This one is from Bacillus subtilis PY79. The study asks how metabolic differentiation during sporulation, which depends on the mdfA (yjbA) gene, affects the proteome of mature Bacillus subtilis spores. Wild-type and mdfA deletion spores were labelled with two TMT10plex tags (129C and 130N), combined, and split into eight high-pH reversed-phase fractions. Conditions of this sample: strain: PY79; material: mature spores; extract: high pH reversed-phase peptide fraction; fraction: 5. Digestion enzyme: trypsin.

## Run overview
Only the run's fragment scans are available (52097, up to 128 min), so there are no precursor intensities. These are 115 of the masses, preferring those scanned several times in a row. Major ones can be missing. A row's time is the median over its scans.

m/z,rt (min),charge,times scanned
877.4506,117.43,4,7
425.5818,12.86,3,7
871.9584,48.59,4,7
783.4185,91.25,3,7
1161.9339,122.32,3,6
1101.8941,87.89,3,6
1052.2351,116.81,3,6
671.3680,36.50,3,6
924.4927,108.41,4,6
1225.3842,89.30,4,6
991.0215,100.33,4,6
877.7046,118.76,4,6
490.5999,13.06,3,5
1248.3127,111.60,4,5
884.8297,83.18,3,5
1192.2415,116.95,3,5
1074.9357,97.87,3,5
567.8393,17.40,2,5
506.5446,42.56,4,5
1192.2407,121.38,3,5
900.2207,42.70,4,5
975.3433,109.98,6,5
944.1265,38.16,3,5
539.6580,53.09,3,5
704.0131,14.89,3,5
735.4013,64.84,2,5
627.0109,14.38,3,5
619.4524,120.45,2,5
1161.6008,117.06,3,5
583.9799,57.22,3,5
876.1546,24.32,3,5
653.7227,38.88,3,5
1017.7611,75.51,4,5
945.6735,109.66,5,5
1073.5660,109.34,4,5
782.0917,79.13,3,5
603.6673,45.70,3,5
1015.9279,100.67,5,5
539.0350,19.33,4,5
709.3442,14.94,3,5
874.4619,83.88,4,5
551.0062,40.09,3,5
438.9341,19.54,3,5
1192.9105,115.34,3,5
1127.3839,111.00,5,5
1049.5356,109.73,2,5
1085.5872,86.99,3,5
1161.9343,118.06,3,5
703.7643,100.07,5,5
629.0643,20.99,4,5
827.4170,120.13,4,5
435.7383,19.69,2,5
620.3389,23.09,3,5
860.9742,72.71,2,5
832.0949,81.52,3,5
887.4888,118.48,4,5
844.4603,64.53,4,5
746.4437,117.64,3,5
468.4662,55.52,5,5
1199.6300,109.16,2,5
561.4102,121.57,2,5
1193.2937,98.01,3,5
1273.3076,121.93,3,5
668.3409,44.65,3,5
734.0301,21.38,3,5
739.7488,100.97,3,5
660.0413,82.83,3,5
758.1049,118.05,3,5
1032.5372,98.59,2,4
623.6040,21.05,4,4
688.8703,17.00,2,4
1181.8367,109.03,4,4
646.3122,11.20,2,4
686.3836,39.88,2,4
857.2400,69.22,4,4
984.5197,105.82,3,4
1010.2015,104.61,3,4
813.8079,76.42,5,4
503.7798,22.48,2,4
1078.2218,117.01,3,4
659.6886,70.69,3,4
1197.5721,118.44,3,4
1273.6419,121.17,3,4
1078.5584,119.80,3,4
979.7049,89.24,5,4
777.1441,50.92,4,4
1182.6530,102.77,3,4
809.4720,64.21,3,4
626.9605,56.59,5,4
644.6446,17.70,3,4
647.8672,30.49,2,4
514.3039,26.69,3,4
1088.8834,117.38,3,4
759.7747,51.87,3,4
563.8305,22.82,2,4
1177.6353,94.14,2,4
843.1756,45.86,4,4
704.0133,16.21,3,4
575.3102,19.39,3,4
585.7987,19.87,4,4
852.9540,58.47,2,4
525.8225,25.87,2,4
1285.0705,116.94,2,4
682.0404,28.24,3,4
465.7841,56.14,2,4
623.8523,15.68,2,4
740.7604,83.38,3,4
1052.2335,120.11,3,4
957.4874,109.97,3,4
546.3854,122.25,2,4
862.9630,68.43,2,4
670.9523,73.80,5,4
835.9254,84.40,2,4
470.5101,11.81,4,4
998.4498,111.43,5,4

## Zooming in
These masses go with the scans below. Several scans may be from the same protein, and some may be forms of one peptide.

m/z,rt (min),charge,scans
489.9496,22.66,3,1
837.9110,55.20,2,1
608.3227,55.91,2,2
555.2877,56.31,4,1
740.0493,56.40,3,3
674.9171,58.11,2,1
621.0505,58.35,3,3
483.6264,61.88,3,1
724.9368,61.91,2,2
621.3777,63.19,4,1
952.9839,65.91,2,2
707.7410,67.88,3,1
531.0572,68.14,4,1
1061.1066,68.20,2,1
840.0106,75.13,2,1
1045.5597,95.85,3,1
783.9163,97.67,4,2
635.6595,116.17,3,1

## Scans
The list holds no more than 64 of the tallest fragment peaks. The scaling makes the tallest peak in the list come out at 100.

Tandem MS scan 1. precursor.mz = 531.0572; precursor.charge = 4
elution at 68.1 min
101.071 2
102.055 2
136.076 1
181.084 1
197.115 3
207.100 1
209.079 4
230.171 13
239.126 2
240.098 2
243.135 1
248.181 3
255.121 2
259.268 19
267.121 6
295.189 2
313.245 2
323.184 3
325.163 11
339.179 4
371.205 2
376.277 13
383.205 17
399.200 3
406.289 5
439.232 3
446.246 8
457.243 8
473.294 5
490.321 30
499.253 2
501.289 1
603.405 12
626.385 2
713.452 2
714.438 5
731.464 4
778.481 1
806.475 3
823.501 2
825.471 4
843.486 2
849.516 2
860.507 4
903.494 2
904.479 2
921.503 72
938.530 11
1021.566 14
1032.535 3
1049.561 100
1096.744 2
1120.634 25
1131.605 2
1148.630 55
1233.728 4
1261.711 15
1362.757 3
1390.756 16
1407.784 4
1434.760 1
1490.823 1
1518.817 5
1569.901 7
Proposed sequence: [+229.1629]-RSGLYDQVIEQLNK[+229.1629]
Reliability: 99%
Ion assignments: 376.277 = y(1) | 490.321 = y(2) | 603.405 = y(3) | 731.464 = y(4) | 860.507 = y(5) | 806.475 = b(5) | 921.503 = b(6) | 1049.561 = b(7) | 1148.630 = b(8) | 1261.711 = b(9) | 1390.756 = b(10) | 1518.817 = b(11) | 473.294 = y(2)-17 | 713.452 = y(4)-18 | 714.438 = y(4)-17 | 843.486 = y(5)-17 | 626.385 = b(4)-17 | 903.494 = b(6)-18 | 904.479 = b(6)-17 | 1032.535 = b(7)-17 | 1131.605 = b(8)-17 | 778.481 = a(5) | 1021.566 = a(7) | 1120.634 = a(8) | 1362.757 = a(10) | 1490.823 = a(11) | 243.135 = internal-IE | 101.071 = immonium Q | 102.055 = immonium E | 136.076 = immonium Y | 230.171 = cleaved tag

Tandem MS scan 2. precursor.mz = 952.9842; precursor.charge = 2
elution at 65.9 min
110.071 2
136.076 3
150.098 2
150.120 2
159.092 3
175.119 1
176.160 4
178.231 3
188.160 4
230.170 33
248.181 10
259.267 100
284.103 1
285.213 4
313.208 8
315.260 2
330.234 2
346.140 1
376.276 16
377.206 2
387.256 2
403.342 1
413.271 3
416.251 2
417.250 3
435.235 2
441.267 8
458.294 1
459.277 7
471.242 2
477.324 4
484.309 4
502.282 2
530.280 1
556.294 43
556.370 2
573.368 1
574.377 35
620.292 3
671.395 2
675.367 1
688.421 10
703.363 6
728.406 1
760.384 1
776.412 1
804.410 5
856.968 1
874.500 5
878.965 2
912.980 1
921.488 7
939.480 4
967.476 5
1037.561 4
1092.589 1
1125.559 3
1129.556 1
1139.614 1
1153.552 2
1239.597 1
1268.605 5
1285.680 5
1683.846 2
Proposed sequence: [+229.1629]-M[+15.9949]QN[+0.9840]FTYWNPTK[+229.1629]
Reliability: 75%
Also possible: [+229.1629]-M[+15.9949]Q[+0.9840]NFTYWNPTK[+229.1629] (20%)
The doubt is over which residue is modified.
Ion assignments, taking the likeliest candidate: 376.276 = y(1) | 477.324 = y(2) | 574.377 = y(3) | 688.421 = y(4) | 874.500 = y(5) | 1037.561 = y(6) | 1285.680 = y(8) | 377.206 = b(1) | 620.292 = b(3) | 556.370 = y(3)-18 | 671.395 = y(4)-17 | 441.267 = b(2)-64 | 556.294 = b(3)-64 | 703.363 = b(4)-64 | 804.410 = b(5)-64 | 967.476 = b(6)-64 | 1153.552 = b(7)-64 | 136.076 = immonium Y | 159.092 = immonium W | 230.170 = cleaved tag

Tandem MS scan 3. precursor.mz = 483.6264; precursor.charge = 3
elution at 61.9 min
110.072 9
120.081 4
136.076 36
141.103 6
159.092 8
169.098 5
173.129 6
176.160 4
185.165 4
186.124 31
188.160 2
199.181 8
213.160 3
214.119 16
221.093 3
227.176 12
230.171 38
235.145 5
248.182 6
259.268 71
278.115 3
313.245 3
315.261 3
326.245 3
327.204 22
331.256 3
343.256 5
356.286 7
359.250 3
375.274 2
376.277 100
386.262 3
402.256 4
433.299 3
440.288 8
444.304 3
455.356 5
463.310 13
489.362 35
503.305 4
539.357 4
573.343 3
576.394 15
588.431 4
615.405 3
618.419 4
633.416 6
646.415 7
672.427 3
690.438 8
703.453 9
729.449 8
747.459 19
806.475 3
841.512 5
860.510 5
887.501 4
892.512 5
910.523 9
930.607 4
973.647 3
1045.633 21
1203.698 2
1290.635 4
Proposed sequence: NVLLVYGGGSIK[+229.1629]
Reliability: 99%
Ion assignments: 376.277 = y(1) | 489.362 = y(2) | 576.394 = y(3) | 633.416 = y(4) | 690.438 = y(5) | 747.459 = y(6) | 910.523 = y(7) | 214.119 = b(2) | 327.204 = b(3) | 440.288 = b(4) | 539.357 = b(5) | 359.250 = y(1)-17 | 615.405 = y(4)-18 | 672.427 = y(5)-18 | 729.449 = y(6)-18 | 892.512 = y(7)-18 | 186.124 = a(2) | 185.165 = internal-VL-28 | 199.181 = internal-LL-28 | 213.160 = internal-VL | 221.093 = internal-YG | 227.176 = internal-LL | 278.115 = internal-YGG | 326.245 = internal-VLL | 136.076 = immonium Y | 230.171 = cleaved tag

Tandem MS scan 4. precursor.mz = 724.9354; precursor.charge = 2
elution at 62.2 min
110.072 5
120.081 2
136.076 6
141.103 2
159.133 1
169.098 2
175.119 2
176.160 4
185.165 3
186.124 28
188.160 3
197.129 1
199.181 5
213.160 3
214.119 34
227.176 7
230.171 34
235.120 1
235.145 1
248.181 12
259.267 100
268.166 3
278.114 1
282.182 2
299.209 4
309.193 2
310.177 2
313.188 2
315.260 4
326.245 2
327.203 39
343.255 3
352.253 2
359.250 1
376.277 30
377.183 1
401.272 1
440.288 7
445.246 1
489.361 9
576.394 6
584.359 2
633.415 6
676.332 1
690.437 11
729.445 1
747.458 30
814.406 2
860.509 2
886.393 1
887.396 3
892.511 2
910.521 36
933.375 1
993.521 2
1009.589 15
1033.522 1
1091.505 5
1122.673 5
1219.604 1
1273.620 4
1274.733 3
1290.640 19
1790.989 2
The same neutral mass as scan 3, in a different charge state and at about the same time. The peaks in common include that scan's b(4), y(1), y(2), y(3), y(4), y(5), y(6) and y(7).
Proposed sequence: NVLLVYGGGSIK[+229.1629]
Reliability: 99%
Ion assignments: 376.277 = y(1) | 489.361 = y(2) | 576.394 = y(3) | 633.415 = y(4) | 690.437 = y(5) | 747.458 = y(6) | 910.521 = y(7) | 1009.589 = y(8) | 1122.673 = y(9) | 214.119 = b(2) | 327.203 = b(3) | 440.288 = b(4) | 359.250 = y(1)-17 | 729.445 = y(6)-18 | 892.511 = y(7)-18 | 309.193 = b(3)-18 | 310.177 = b(3)-17 | 186.124 = a(2) | 299.209 = a(3) | 185.165 = internal-VL-28 | 199.181 = internal-LL-28 | 213.160 = internal-VL | 227.176 = internal-LL | 278.114 = internal-YGG | 326.245 = internal-VLL | 377.183 = internal-VYGG | 136.076 = immonium Y | 230.171 = cleaved tag

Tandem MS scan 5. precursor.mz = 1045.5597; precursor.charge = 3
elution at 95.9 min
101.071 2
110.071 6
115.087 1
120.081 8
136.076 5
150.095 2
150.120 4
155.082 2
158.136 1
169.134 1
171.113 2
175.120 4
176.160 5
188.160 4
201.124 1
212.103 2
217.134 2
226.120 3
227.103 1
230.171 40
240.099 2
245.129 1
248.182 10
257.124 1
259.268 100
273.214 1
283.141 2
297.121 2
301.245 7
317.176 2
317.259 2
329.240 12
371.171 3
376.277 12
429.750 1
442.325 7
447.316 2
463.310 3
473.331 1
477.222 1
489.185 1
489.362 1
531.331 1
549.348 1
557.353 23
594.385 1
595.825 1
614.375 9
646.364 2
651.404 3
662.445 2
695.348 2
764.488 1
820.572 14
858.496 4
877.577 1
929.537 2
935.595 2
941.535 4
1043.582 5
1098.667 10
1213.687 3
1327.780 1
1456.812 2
Proposed sequence: [+229.1629]-VIDGPFANFTGSIEEIDYDK[+229.1629]SK[+229.1629] with an M+2 precursor
Reliability: 98%
Ion assignments: 376.277 = y(1) | 463.310 = y(2) | 820.572 = y(3) | 935.595 = y(4) | 1098.667 = y(5) | 1213.687 = y(6) | 329.240 = b(1) | 442.325 = b(2) | 557.353 = b(3) | 614.375 = b(4) | 858.496 = b(6) | 929.537 = b(7) | 1043.582 = b(8) | 301.245 = a(1) | 120.081 = immonium F | 136.076 = immonium Y | 230.171 = cleaved tag

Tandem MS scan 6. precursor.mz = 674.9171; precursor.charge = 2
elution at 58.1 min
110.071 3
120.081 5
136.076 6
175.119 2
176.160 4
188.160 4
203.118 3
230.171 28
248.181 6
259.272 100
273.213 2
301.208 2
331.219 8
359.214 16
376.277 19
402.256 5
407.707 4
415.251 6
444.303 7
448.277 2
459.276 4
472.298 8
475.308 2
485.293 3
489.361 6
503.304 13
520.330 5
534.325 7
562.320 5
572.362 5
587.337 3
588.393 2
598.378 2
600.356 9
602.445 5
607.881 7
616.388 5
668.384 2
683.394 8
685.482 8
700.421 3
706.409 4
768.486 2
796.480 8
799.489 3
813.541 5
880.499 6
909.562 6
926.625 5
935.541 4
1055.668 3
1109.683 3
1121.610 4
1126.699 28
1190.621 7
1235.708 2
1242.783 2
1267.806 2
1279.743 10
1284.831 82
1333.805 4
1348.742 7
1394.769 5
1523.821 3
Proposed sequence: [+229.1629]-EIQM[+15.9949]LIK[+229.1629]
Reliability: 80%
Ion assignments: 376.277 = y(1) | 489.361 = y(2) | 602.445 = y(3) | 359.214 = b(1) | 472.298 = b(2) | 600.356 = b(3) | 685.482 = y(4)-64 | 813.541 = y(5)-64 | 926.625 = y(6)-64 | 683.394 = b(4)-64 | 796.480 = b(5)-64 | 909.562 = b(6)-64 | 331.219 = a(1) | 444.303 = a(2) | 572.362 = a(3) | 230.171 = cleaved tag
Looks chimeric with: [+229.1629]-TATIYM[+15.9949]TFENSK[+229.1629]EWGSK[+229.1629], 4+, precursor 674.86. Ions: 402.256 = b(2) | 503.304 = b(3) | 520.330 = y(3) | 616.388 = b(4) | 706.409 = y(4) | 1279.743 = y(7)

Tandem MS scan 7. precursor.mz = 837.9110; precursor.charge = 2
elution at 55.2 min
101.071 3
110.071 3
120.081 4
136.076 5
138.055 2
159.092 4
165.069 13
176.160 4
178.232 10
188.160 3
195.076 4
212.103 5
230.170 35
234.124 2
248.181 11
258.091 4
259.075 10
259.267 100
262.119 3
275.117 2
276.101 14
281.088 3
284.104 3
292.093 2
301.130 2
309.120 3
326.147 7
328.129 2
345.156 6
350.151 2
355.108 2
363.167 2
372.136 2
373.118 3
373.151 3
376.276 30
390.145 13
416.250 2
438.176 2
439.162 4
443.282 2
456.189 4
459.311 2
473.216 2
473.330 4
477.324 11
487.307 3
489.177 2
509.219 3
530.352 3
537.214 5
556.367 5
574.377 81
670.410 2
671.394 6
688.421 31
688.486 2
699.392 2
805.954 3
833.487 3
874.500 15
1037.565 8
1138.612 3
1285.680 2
Proposed sequence: M[+15.9949]QNFTYWNPTK[+229.1629]
Reliability: 99%
Ion assignments: 376.276 = y(1) | 477.324 = y(2) | 574.377 = y(3) | 688.421 = y(4) | 874.500 = y(5) | 1037.565 = y(6) | 1138.612 = y(7) | 1285.680 = y(8) | 276.101 = b(2) | 390.145 = b(3) | 537.214 = b(4) | 459.311 = y(2)-18 | 556.367 = y(3)-18 | 670.410 = y(4)-18 | 671.394 = y(4)-17 | 212.103 = b(2)-64 | 258.091 = b(2)-18 | 259.075 = b(2)-17 | 326.147 = b(3)-64 | 372.136 = b(3)-18 | 373.118 = b(3)-17 | 473.216 = b(4)-64 | 509.219 = a(4) | 234.124 = internal-NF-28 | 262.119 = internal-NF | 301.130 = internal-WN | 345.156 = internal-NFT-18 | 350.151 = internal-YW | 363.167 = internal-NFT | 101.071 = immonium Q | 120.081 = immonium F | 136.076 = immonium Y | 159.092 = immonium W | 230.170 = cleaved tag

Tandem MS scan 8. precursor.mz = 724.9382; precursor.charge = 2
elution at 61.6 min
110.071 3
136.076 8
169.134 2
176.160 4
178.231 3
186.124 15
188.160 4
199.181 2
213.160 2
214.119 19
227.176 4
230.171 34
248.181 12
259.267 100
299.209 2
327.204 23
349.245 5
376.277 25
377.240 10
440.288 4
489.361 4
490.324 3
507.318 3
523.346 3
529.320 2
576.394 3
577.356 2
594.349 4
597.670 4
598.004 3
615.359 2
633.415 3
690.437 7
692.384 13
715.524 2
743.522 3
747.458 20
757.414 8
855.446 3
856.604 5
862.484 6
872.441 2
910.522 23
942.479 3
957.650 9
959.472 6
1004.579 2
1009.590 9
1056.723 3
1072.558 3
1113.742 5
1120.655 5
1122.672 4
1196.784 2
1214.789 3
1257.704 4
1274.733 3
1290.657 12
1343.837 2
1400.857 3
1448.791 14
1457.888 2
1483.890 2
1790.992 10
Same neutral mass as scan 3, in a different charge state and at about the same time. Shared peaks include that scan's b(4), y(1), y(2), y(3), y(4), y(5), y(6) and y(7).
Proposed sequence: NVLLVYGGGSIK[+229.1629]
Reliability: 99%
Ion assignments: 376.277 = y(1) | 489.361 = y(2) | 576.394 = y(3) | 633.415 = y(4) | 690.437 = y(5) | 747.458 = y(6) | 910.522 = y(7) | 1009.590 = y(8) | 1122.672 = y(9) | 214.119 = b(2) | 327.204 = b(3) | 440.288 = b(4) | 186.124 = a(2) | 299.209 = a(3) | 136.076 = immonium Y | 230.171 = cleaved tag

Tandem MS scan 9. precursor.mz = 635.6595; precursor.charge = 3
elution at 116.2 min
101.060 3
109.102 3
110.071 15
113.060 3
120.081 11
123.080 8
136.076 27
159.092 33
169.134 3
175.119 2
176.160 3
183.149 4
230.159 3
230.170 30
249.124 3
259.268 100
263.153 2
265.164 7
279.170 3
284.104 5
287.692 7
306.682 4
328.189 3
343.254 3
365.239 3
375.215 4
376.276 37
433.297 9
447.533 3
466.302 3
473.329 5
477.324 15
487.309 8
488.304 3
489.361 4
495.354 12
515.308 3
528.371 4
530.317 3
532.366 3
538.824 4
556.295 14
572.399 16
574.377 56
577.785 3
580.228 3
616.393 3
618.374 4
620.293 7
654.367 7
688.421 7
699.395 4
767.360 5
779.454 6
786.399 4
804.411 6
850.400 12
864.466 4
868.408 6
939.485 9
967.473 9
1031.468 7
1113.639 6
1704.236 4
Relative to scan 7, this peptide measures about 230.15 Da heavier. Shared peaks include scan 7's y(1), y(2), y(3) and y(4). Shifted by that mass: that scan's b(3) to 620.293, b(4) to 767.360.
Proposed sequence: [+229.1629]-M[+15.9949]QN[+0.9840]FTYWNPTK[+229.1629]
Reliability: 80%
Also possible: [+229.1629]-M[+15.9949]Q[+0.9840]NFTYWNPTK[+229.1629] (20%)
The doubt is over which residue is modified.
Ion assignments, taking the likeliest candidate: 376.276 = y(1) | 477.324 = y(2) | 574.377 = y(3) | 287.692 = y(3)^2+ | 688.421 = y(4) | 620.293 = b(3) | 767.360 = b(4) | 868.408 = b(5) | 1031.468 = b(6) | 230.159 = y(2)-18^2+ | 556.295 = b(3)-64 | 804.411 = b(5)-64 | 850.400 = b(5)-18 | 967.473 = b(6)-64 | 120.081 = immonium F | 136.076 = immonium Y | 159.092 = immonium W | 230.170 = cleaved tag

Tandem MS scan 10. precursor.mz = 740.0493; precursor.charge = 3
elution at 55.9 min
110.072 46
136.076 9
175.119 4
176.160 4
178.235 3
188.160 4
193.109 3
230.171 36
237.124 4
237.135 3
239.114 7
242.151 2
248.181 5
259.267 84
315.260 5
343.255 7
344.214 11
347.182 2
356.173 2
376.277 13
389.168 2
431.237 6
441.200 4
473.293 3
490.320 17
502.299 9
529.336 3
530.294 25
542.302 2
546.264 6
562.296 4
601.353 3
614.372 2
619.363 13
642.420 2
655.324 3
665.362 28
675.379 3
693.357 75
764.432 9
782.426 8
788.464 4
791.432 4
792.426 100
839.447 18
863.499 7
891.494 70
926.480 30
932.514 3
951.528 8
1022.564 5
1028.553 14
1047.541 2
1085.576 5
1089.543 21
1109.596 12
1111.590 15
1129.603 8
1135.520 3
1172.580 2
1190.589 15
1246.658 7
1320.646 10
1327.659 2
Proposed sequence: [+229.1629]-NWYVVHTYSGYENK[+229.1629]
Reliability: 99%
Ion assignments: 376.277 = y(1) | 490.320 = y(2) | 619.363 = y(3) | 782.426 = y(4) | 839.447 = y(5) | 926.480 = y(6) | 1089.543 = y(7) | 1190.589 = y(8) | 1327.659 = y(9) | 344.214 = b(1) | 530.294 = b(2) | 693.357 = b(3) | 792.426 = b(4) | 891.494 = b(5) | 1028.553 = b(6) | 1129.603 = b(7) | 473.293 = y(2)-17 | 601.353 = y(3)-18 | 1172.580 = y(8)-18 | 655.324 = y(9)-18^2+ | 1111.590 = b(7)-18 | 502.299 = a(2) | 665.362 = a(3) | 764.432 = a(4) | 863.499 = a(5) | 237.135 = internal-VH | 239.114 = internal-HT | 110.072 = immonium H | 136.076 = immonium Y | 230.171 = cleaved tag

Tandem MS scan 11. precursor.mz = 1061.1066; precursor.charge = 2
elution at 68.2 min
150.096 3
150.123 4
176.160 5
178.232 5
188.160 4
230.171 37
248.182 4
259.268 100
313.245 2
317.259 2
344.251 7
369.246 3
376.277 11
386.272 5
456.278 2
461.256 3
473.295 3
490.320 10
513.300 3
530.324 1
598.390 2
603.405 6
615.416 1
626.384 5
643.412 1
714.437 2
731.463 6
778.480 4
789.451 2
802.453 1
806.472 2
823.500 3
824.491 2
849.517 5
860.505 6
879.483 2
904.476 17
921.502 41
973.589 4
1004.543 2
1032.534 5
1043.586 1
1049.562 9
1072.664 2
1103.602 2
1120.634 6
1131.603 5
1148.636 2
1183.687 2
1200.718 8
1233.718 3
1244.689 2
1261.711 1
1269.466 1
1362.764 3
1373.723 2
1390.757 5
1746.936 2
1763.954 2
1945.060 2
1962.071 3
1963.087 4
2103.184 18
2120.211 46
The same neutral mass as scan 1, at another charge and at about the same time. Recurring here: that scan's b(8), b(9), b(10), y(1), y(2), y(3), y(4) and y(5).
Proposed sequence: [+229.1629]-RSGLYDQVIEQLNK[+229.1629]
Reliability: 99%
Ion assignments: 376.277 = y(1) | 490.320 = y(2) | 603.405 = y(3) | 731.463 = y(4) | 860.505 = y(5) | 973.589 = y(6) | 1072.664 = y(7) | 1200.718 = y(8) | 386.272 = b(1) | 530.324 = b(3) | 643.412 = b(4) | 806.472 = b(5) | 921.502 = b(6) | 1049.562 = b(7) | 1148.636 = b(8) | 1261.711 = b(9) | 1390.757 = b(10) | 714.437 = y(4)-17 | 1183.687 = y(8)-17 | 456.278 = b(2)-17 | 513.300 = b(3)-17 | 626.384 = b(4)-17 | 789.451 = b(5)-17 | 904.476 = b(6)-17 | 1032.534 = b(7)-17 | 1131.603 = b(8)-17 | 1244.689 = b(9)-17 | 1373.723 = b(10)-17 | 615.416 = a(4) | 778.480 = a(5) | 1120.634 = a(8) | 1233.718 = a(9) | 1362.764 = a(10) | 230.171 = cleaved tag

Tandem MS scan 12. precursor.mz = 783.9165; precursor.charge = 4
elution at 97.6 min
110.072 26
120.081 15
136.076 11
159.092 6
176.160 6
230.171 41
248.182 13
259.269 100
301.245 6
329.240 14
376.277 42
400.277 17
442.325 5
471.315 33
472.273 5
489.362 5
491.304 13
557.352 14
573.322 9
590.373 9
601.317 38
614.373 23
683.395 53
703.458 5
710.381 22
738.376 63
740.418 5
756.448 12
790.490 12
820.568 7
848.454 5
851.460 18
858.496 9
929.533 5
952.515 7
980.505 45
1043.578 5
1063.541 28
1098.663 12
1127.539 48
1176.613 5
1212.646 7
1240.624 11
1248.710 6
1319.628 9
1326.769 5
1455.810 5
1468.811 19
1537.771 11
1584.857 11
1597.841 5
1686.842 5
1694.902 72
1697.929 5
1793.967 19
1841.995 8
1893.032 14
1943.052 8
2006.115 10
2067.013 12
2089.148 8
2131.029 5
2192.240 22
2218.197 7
Proposed sequence: [+229.1629]-VIDGPFANFTGSIEEIDYDK[+229.1629]SK[+229.1629]
Reliability: 90%
Ion assignments: 376.277 = y(1) | 820.568 = y(3) | 1098.663 = y(5) | 1326.769 = y(7) | 1455.810 = y(8) | 1584.857 = y(9) | 1697.929 = y(10) | 1841.995 = y(12) | 1943.052 = y(13) | 329.240 = b(1) | 442.325 = b(2) | 557.352 = b(3) | 614.373 = b(4) | 858.496 = b(6) | 929.533 = b(7) | 1043.578 = b(8) | 301.245 = a(1) | 120.081 = immonium F | 136.076 = immonium Y | 230.171 = cleaved tag

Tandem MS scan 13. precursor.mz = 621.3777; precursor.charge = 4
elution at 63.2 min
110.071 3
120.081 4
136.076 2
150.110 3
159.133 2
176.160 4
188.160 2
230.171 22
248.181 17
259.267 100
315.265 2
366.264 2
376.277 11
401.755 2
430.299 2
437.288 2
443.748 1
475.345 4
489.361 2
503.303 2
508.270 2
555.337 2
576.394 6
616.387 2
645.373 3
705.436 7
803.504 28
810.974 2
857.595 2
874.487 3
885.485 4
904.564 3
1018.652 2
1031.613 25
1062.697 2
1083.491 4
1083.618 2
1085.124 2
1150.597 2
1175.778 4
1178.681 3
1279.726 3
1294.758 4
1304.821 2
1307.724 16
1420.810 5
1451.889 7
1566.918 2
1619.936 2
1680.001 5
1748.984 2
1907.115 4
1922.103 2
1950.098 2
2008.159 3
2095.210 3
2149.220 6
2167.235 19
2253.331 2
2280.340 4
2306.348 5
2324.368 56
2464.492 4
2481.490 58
Proposed sequence: [+229.1629]-K[+229.1629]TDIDFELK[+229.1629]ETVK[+229.1629]
Reliability: 99%
Ion assignments: 376.277 = y(1) | 475.345 = y(2) | 576.394 = y(3) | 705.436 = y(4) | 1062.697 = y(5) | 1175.778 = y(6) | 1304.821 = y(7) | 1451.889 = y(8) | 1566.918 = y(9) | 1680.001 = y(10) | 803.504 = b(3) | 1031.613 = b(5) | 1178.681 = b(6) | 1307.724 = b(7) | 1420.810 = b(8) | 1907.115 = b(10) | 2008.159 = b(11) | 1279.726 = a(7) | 120.081 = immonium F | 230.171 = cleaved tag

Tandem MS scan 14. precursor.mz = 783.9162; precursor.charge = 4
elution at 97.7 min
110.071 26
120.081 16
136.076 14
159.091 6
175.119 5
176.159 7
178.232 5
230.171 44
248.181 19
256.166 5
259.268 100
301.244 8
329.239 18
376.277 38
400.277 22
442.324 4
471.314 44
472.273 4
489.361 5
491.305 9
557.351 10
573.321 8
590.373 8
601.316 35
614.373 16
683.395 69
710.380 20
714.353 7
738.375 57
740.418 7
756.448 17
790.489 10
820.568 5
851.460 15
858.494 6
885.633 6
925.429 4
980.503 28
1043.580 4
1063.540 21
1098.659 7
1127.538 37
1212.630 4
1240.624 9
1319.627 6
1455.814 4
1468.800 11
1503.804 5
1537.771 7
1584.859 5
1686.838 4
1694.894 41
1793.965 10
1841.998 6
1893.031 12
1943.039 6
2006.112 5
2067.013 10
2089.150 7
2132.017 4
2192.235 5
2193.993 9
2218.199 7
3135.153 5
Same precursor as scan 12 and at about the same time. The peaks in common include scan 12's b(8), y(1), y(3), y(5), y(8), y(9), y(12) and y(13).
Proposed sequence: [+229.1629]-VIDGPFANFTGSIEEIDYDK[+229.1629]SK[+229.1629]
Reliability: 90%
Ion assignments: 376.277 = y(1) | 820.568 = y(3) | 1098.659 = y(5) | 1455.814 = y(8) | 1584.859 = y(9) | 1841.998 = y(12) | 1943.039 = y(13) | 329.239 = b(1) | 442.324 = b(2) | 557.351 = b(3) | 614.373 = b(4) | 858.494 = b(6) | 1043.580 = b(8) | 301.244 = a(1) | 120.081 = immonium F | 136.076 = immonium Y | 230.171 = cleaved tag

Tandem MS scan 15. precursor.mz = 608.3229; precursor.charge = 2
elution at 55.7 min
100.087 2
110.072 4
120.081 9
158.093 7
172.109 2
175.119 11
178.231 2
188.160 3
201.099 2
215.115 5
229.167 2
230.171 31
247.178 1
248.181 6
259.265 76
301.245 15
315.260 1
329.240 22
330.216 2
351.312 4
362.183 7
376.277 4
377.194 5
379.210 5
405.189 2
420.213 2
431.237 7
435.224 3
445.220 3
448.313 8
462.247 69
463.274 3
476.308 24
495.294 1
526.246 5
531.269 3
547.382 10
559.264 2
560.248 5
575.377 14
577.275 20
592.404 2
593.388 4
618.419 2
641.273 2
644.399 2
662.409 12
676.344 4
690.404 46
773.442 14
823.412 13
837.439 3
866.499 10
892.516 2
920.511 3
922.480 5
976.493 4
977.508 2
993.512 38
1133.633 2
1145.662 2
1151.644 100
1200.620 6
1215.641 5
Proposed sequence: [+229.1629]-VFVN[+0.9840]M[+15.9949]FGR
Reliability: 99%
Ion assignments: 175.119 = y(1) | 379.210 = y(3) | 526.246 = y(4) | 641.273 = y(5) | 329.240 = b(1) | 476.308 = b(2) | 575.377 = b(3) | 690.404 = b(4) | 837.439 = b(5) | 158.093 = y(1)-17 | 215.115 = y(2)-17 | 362.183 = y(3)-17 | 462.247 = y(4)-64 | 577.275 = y(5)-64 | 676.344 = y(6)-64 | 823.412 = y(7)-64 | 773.442 = b(5)-64 | 920.511 = b(6)-64 | 301.245 = a(1) | 448.313 = a(2) | 547.382 = a(3) | 662.409 = a(4) | 1215.641 = p | 120.081 = immonium F | 230.171 = cleaved tag

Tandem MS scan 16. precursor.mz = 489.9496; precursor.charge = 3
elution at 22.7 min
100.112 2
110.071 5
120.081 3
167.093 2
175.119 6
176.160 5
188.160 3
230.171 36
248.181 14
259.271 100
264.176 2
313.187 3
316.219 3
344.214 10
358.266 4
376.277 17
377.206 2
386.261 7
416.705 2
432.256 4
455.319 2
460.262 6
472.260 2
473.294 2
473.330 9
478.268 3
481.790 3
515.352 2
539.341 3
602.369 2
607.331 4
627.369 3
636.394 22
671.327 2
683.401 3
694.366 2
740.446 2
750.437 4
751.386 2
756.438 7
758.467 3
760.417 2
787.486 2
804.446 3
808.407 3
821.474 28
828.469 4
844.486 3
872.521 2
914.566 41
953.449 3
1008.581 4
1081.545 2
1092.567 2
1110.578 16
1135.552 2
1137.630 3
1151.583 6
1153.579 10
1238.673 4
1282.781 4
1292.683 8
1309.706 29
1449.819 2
Proposed sequence: [+229.1629]-TEFSGGQRK[+229.1629]
Reliability: 90%
Ion assignments: 376.277 = y(1) | 1008.581 = y(7) | 1137.630 = y(8) | 460.262 = b(2) | 607.331 = b(3) | 694.366 = b(4) | 751.386 = b(5) | 808.407 = b(6) | 1092.567 = b(8) | 358.266 = y(1)-18 | 515.352 = y(2)-17 | 844.486 = y(6)-17 | 120.081 = immonium F | 230.171 = cleaved tag

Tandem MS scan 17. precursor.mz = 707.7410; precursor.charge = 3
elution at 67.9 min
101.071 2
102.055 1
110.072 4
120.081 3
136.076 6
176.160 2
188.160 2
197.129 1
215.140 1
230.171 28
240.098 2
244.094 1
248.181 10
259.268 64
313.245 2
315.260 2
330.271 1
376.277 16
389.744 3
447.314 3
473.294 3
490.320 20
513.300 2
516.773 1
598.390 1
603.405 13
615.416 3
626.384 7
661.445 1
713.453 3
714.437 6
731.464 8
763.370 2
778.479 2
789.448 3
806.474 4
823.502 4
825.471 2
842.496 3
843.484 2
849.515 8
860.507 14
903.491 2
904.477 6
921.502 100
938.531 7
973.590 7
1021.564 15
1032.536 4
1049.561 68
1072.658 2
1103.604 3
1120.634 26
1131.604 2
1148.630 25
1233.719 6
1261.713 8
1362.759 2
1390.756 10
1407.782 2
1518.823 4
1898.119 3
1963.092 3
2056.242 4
Same neutral mass as scan 1, at another charge and at about the same time. Recurring here: that scan's b(9), b(10), b(11), y(1), y(2), y(3), y(4) and y(5).
Proposed sequence: [+229.1629]-RSGLYDQVIEQLNK[+229.1629]
Reliability: 99%
Ion assignments: 376.277 = y(1) | 490.320 = y(2) | 603.405 = y(3) | 731.464 = y(4) | 860.507 = y(5) | 973.590 = y(6) | 1072.658 = y(7) | 806.474 = b(5) | 921.502 = b(6) | 1049.561 = b(7) | 1148.630 = b(8) | 1261.713 = b(9) | 1390.756 = b(10) | 1518.823 = b(11) | 713.453 = y(4)-18 | 714.437 = y(4)-17 | 842.496 = y(5)-18 | 843.484 = y(5)-17 | 513.300 = b(3)-17 | 626.384 = b(4)-17 | 789.448 = b(5)-17 | 903.491 = b(6)-18 | 904.477 = b(6)-17 | 1032.536 = b(7)-17 | 516.773 = b(7)-17^2+ | 1131.604 = b(8)-17 | 778.479 = a(5) | 1021.564 = a(7) | 1120.634 = a(8) | 1233.719 = a(9) | 1362.759 = a(10) | 244.094 = internal-DQ | 101.071 = immonium Q | 102.055 = immonium E | 136.076 = immonium Y | 230.171 = cleaved tag

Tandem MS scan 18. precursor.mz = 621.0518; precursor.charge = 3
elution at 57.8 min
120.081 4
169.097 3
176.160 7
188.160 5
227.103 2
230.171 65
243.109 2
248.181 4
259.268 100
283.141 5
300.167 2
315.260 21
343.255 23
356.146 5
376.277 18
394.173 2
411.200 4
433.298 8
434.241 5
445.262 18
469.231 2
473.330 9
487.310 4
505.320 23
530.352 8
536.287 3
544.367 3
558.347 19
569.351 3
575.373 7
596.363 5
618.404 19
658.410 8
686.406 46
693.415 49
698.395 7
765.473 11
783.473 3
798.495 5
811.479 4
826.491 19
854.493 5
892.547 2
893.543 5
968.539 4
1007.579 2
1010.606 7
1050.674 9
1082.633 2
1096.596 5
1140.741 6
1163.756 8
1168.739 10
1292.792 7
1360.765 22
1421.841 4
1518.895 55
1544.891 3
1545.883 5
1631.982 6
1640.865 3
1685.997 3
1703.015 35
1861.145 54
Proposed sequence: [+229.1629]-LPEELK[+229.1629]PYGK[+229.1629]
Reliability: 99%
Ion assignments: 376.277 = y(1) | 433.298 = y(2) | 596.363 = y(3) | 693.415 = y(4) | 1050.674 = y(5) | 1163.756 = y(6) | 1292.792 = y(7) | 1421.841 = y(8) | 1518.895 = y(9) | 343.255 = b(1) | 569.351 = b(3) | 698.395 = b(4) | 811.479 = b(5) | 1168.739 = b(6) | 315.260 = a(1) | 1140.741 = a(6) | 1861.145 = p | 356.146 = internal-PEE | 469.231 = internal-PEEL | 826.491 = internal-PEELK[+229.1629] | 230.171 = cleaved tag
Looks chimeric with: [+229.1629]-TNLQPANQFIEK[+229.1629], 3+, precursor 621.02. Ions: 445.262 = b(2) | 505.320 = y(2) | 558.347 = b(3) | 618.404 = y(3) | 686.406 = b(4) | 765.473 = y(4) | 854.493 = b(6) | 968.539 = b(7) | 1007.579 = y(6) | 1096.596 = b(8)

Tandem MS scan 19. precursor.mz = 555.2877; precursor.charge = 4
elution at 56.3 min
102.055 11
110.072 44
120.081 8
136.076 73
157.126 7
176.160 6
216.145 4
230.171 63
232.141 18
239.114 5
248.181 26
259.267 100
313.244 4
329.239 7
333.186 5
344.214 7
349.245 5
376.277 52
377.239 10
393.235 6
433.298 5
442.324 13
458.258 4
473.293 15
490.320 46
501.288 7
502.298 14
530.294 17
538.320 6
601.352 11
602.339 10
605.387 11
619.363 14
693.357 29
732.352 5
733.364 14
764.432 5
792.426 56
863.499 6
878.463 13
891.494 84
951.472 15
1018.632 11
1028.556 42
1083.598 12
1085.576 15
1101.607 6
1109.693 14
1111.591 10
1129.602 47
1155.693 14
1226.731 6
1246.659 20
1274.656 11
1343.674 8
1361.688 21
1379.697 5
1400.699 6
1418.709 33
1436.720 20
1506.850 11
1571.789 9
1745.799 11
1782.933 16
Same neutral mass as scan 10, in a different charge state and at about the same time. The peaks in common include scan 10's b(3), b(4), b(5), b(6), b(7), y(1), y(2) and y(3).
Proposed sequence: [+229.1629]-NWYVVHTYSGYENK[+229.1629]
Reliability: 99%
Ion assignments: 376.277 = y(1) | 490.320 = y(2) | 619.363 = y(3) | 344.214 = b(1) | 530.294 = b(2) | 693.357 = b(3) | 792.426 = b(4) | 891.494 = b(5) | 1028.556 = b(6) | 1129.602 = b(7) | 1379.697 = b(9) | 1436.720 = b(10) | 473.293 = y(2)-17 | 601.352 = y(3)-18 | 602.339 = y(3)-17 | 1111.591 = b(7)-18 | 1274.656 = b(8)-18 | 1361.688 = b(9)-18 | 1418.709 = b(10)-18 | 502.298 = a(2) | 764.432 = a(4) | 863.499 = a(5) | 1101.607 = a(7) | 239.114 = internal-HT | 102.055 = immonium E | 110.072 = immonium H | 136.076 = immonium Y | 230.171 = cleaved tag

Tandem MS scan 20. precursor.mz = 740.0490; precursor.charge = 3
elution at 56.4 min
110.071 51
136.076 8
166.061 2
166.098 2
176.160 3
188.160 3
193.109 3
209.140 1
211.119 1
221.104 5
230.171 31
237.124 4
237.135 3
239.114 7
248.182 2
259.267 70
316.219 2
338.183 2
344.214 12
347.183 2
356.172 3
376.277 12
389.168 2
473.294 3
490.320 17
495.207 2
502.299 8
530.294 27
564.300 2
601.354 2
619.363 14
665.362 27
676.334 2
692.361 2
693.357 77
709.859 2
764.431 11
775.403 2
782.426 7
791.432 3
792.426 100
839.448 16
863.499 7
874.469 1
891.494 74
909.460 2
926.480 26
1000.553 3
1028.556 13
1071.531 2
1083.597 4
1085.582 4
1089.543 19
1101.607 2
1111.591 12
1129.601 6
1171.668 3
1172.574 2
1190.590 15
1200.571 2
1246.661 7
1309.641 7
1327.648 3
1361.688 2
The same precursor as scan 10. The peaks in common include scan 10's y(2), y(3), y(4), y(5), y(6), y(7), y(8) and y(9).
Proposed sequence: [+229.1629]-NWYVVHTYSGYENK[+229.1629]
Reliability: 99%
Ion assignments: 376.277 = y(1) | 490.320 = y(2) | 619.363 = y(3) | 782.426 = y(4) | 839.448 = y(5) | 926.480 = y(6) | 1089.543 = y(7) | 1190.590 = y(8) | 1327.648 = y(9) | 344.214 = b(1) | 530.294 = b(2) | 693.357 = b(3) | 792.426 = b(4) | 891.494 = b(5) | 1028.556 = b(6) | 1129.601 = b(7) | 473.294 = y(2)-17 | 601.354 = y(3)-18 | 909.460 = y(6)-17 | 1071.531 = y(7)-18 | 1172.574 = y(8)-18 | 1309.641 = y(9)-18 | 676.334 = b(3)-17 | 775.403 = b(4)-17 | 874.469 = b(5)-17 | 1111.591 = b(7)-18 | 1361.688 = b(9)-18 | 709.859 = b(10)-18^2+ | 316.219 = a(1) | 502.299 = a(2) | 665.362 = a(3) | 764.431 = a(4) | 863.499 = a(5) | 1000.553 = a(6) | 1101.607 = a(7) | 209.140 = internal-VH-28 | 211.119 = internal-HT-28 | 221.104 = internal-HT-18 | 237.135 = internal-VH | 239.114 = internal-HT | 338.183 = internal-VHT | 110.071 = immonium H | 136.076 = immonium Y | 230.171 = cleaved tag

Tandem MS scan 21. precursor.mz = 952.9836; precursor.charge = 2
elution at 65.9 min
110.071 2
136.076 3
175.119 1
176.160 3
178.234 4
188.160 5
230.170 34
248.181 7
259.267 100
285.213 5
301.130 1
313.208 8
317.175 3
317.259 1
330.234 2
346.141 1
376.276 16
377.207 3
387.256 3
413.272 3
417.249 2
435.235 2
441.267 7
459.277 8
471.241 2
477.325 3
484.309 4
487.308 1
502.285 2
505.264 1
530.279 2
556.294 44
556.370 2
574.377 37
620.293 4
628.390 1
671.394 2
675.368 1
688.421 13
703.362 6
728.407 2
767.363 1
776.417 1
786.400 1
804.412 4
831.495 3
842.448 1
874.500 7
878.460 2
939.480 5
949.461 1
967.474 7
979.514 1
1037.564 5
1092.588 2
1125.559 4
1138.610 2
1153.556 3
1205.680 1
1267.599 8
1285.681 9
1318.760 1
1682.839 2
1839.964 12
Against scan 7, the neutral mass is about 230.15 Da heavier. Shared peaks include that scan's y(1), y(2), y(3), y(4), y(5), y(6), y(7) and y(8). Shifted by that mass: scan 7's b(3) to 620.293, b(4) to 767.363.
Proposed sequence: [+229.1629]-M[+15.9949]QN[+0.9840]FTYWNPTK[+229.1629]
Reliability: 98%
Ion assignments: 376.276 = y(1) | 477.325 = y(2) | 574.377 = y(3) | 688.421 = y(4) | 874.500 = y(5) | 1037.564 = y(6) | 1138.610 = y(7) | 1285.681 = y(8) | 377.207 = b(1) | 505.264 = b(2) | 620.293 = b(3) | 767.363 = b(4) | 556.370 = y(3)-18 | 671.394 = y(4)-17 | 441.267 = b(2)-64 | 556.294 = b(3)-64 | 703.362 = b(4)-64 | 804.412 = b(5)-64 | 967.474 = b(6)-64 | 1153.556 = b(7)-64 | 1267.599 = b(8)-64 | 136.076 = immonium Y | 230.170 = cleaved tag

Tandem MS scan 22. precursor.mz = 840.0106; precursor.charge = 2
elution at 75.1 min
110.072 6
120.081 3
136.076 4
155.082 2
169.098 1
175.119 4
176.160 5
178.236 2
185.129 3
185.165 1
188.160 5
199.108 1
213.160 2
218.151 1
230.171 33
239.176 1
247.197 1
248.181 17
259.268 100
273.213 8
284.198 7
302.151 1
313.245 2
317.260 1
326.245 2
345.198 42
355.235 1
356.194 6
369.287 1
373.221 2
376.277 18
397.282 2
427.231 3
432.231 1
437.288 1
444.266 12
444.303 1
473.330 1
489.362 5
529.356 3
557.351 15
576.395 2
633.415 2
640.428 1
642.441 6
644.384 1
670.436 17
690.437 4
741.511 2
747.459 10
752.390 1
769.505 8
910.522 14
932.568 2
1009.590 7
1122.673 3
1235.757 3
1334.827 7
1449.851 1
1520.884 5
Against scan 8, this peptide measures about 230.14 Da heavier. Shared peaks include scan 8's y(2), y(3), y(4), y(5), y(6), y(7), y(8) and y(9). Shifted by that mass: that scan's b(2) to 444.266, b(3) to 557.351, b(4) to 670.436.
Proposed sequence: [+229.1629]-N[+0.9840]VLLVYGGGSIK[+229.1629]
Reliability: 99%
Ion assignments: 376.277 = y(1) | 489.362 = y(2) | 576.395 = y(3) | 633.415 = y(4) | 690.437 = y(5) | 747.459 = y(6) | 910.522 = y(7) | 1009.590 = y(8) | 1122.673 = y(9) | 1235.757 = y(10) | 1334.827 = y(11) | 345.198 = b(1) | 444.266 = b(2) | 557.351 = b(3) | 670.436 = b(4) | 769.505 = b(5) | 932.568 = b(6) | 529.356 = a(3) | 642.441 = a(4) | 741.511 = a(5) | 185.165 = internal-VL-28 | 213.160 = internal-VL | 326.245 = internal-VLL | 136.076 = immonium Y | 230.171 = cleaved tag

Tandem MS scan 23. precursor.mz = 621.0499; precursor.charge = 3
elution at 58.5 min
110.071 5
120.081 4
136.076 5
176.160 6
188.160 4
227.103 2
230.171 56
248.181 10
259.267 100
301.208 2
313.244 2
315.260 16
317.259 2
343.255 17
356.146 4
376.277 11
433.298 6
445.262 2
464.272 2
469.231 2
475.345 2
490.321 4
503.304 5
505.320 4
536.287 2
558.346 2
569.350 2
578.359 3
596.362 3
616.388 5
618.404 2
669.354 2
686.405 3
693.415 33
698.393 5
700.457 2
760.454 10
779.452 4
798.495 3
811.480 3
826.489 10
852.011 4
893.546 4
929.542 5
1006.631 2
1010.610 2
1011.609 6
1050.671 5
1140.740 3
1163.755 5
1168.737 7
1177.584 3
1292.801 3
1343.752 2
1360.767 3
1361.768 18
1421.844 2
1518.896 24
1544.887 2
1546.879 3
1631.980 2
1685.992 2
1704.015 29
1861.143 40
Same precursor as scan 18. The peaks in common include that scan's y(2), y(3), y(4), y(5), y(6), y(7), y(8) and y(9).
Proposed sequence: [+229.1629]-LPEELK[+229.1629]PYGK[+229.1629]
Reliability: 99%
Ion assignments: 376.277 = y(1) | 433.298 = y(2) | 596.362 = y(3) | 693.415 = y(4) | 1050.671 = y(5) | 1163.755 = y(6) | 1292.801 = y(7) | 1421.844 = y(8) | 1518.896 = y(9) | 343.255 = b(1) | 569.350 = b(3) | 698.393 = b(4) | 811.480 = b(5) | 1168.737 = b(6) | 315.260 = a(1) | 1140.740 = a(6) | 1861.143 = p | 356.146 = internal-PEE | 469.231 = internal-PEEL | 826.489 = internal-PEELK[+229.1629] | 136.076 = immonium Y | 230.171 = cleaved tag

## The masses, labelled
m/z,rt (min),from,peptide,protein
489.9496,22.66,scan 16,[+229.1629]-TEFSGGQRK[+229.1629],argB
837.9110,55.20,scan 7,M[+15.9949]QNFTYWNPTK[+229.1629],yugJ
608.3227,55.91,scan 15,[+229.1629]-VFVN[+0.9840]M[+15.9949]FGR,nusG
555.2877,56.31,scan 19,[+229.1629]-NWYVVHTYSGYENK[+229.1629],nusG
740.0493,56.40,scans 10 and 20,[+229.1629]-NWYVVHTYSGYENK[+229.1629],nusG
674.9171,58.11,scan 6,[+229.1629]-EIQM[+15.9949]LIK[+229.1629] (uncertain),"argB, if the peptide is right"
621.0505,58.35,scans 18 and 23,[+229.1629]-LPEELK[+229.1629]PYGK[+229.1629],yugJ
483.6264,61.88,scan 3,NVLLVYGGGSIK[+229.1629],yugJ (or a close relative)
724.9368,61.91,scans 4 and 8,NVLLVYGGGSIK[+229.1629],yugJ (or a close relative)
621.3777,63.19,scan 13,[+229.1629]-K[+229.1629]TDIDFELK[+229.1629]ETVK[+229.1629],nusG
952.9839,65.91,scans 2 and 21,[+229.1629]-M[+15.9949]QN[+0.9840]FTYWNPTK[+229.1629],yugJ
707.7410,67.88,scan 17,[+229.1629]-RSGLYDQVIEQLNK[+229.1629],yugJ
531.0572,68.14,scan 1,[+229.1629]-RSGLYDQVIEQLNK[+229.1629],yugJ
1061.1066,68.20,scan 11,[+229.1629]-RSGLYDQVIEQLNK[+229.1629],yugJ
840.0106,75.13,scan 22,[+229.1629]-N[+0.9840]VLLVYGGGSIK[+229.1629],yugJ (or a close relative)
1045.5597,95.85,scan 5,[+229.1629]-VIDGPFANFTGSIEEIDYDK[+229.1629]SK[+229.1629] with an M+2 precursor,nusG
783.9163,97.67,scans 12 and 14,[+229.1629]-VIDGPFANFTGSIEEIDYDK[+229.1629]SK[+229.1629],nusG
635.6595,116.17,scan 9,[+229.1629]-M[+15.9949]QN[+0.9840]FTYWNPTK[+229.1629] (site uncertain),yugJ

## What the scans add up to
- Scans 1, 2, 3, 4, 7, 8, 9, 11, 17, 18, 21, 22 and 23: 4 peptides of Probable NADH-dependent butanol dehydrogenase 1 (yugJ, O05239). These scans cover residues 1-11 and 22-57 of its 387 residues. 1 of the peptides could also come from a close relative.
- Scans 5, 10, 12, 13, 14, 15, 19 and 20: 4 peptides of Transcription termination/antitermination protein NusG (nusG, Q06795). These scans cover residues 4-17, 119-153 and 156-163 of its 177 residues.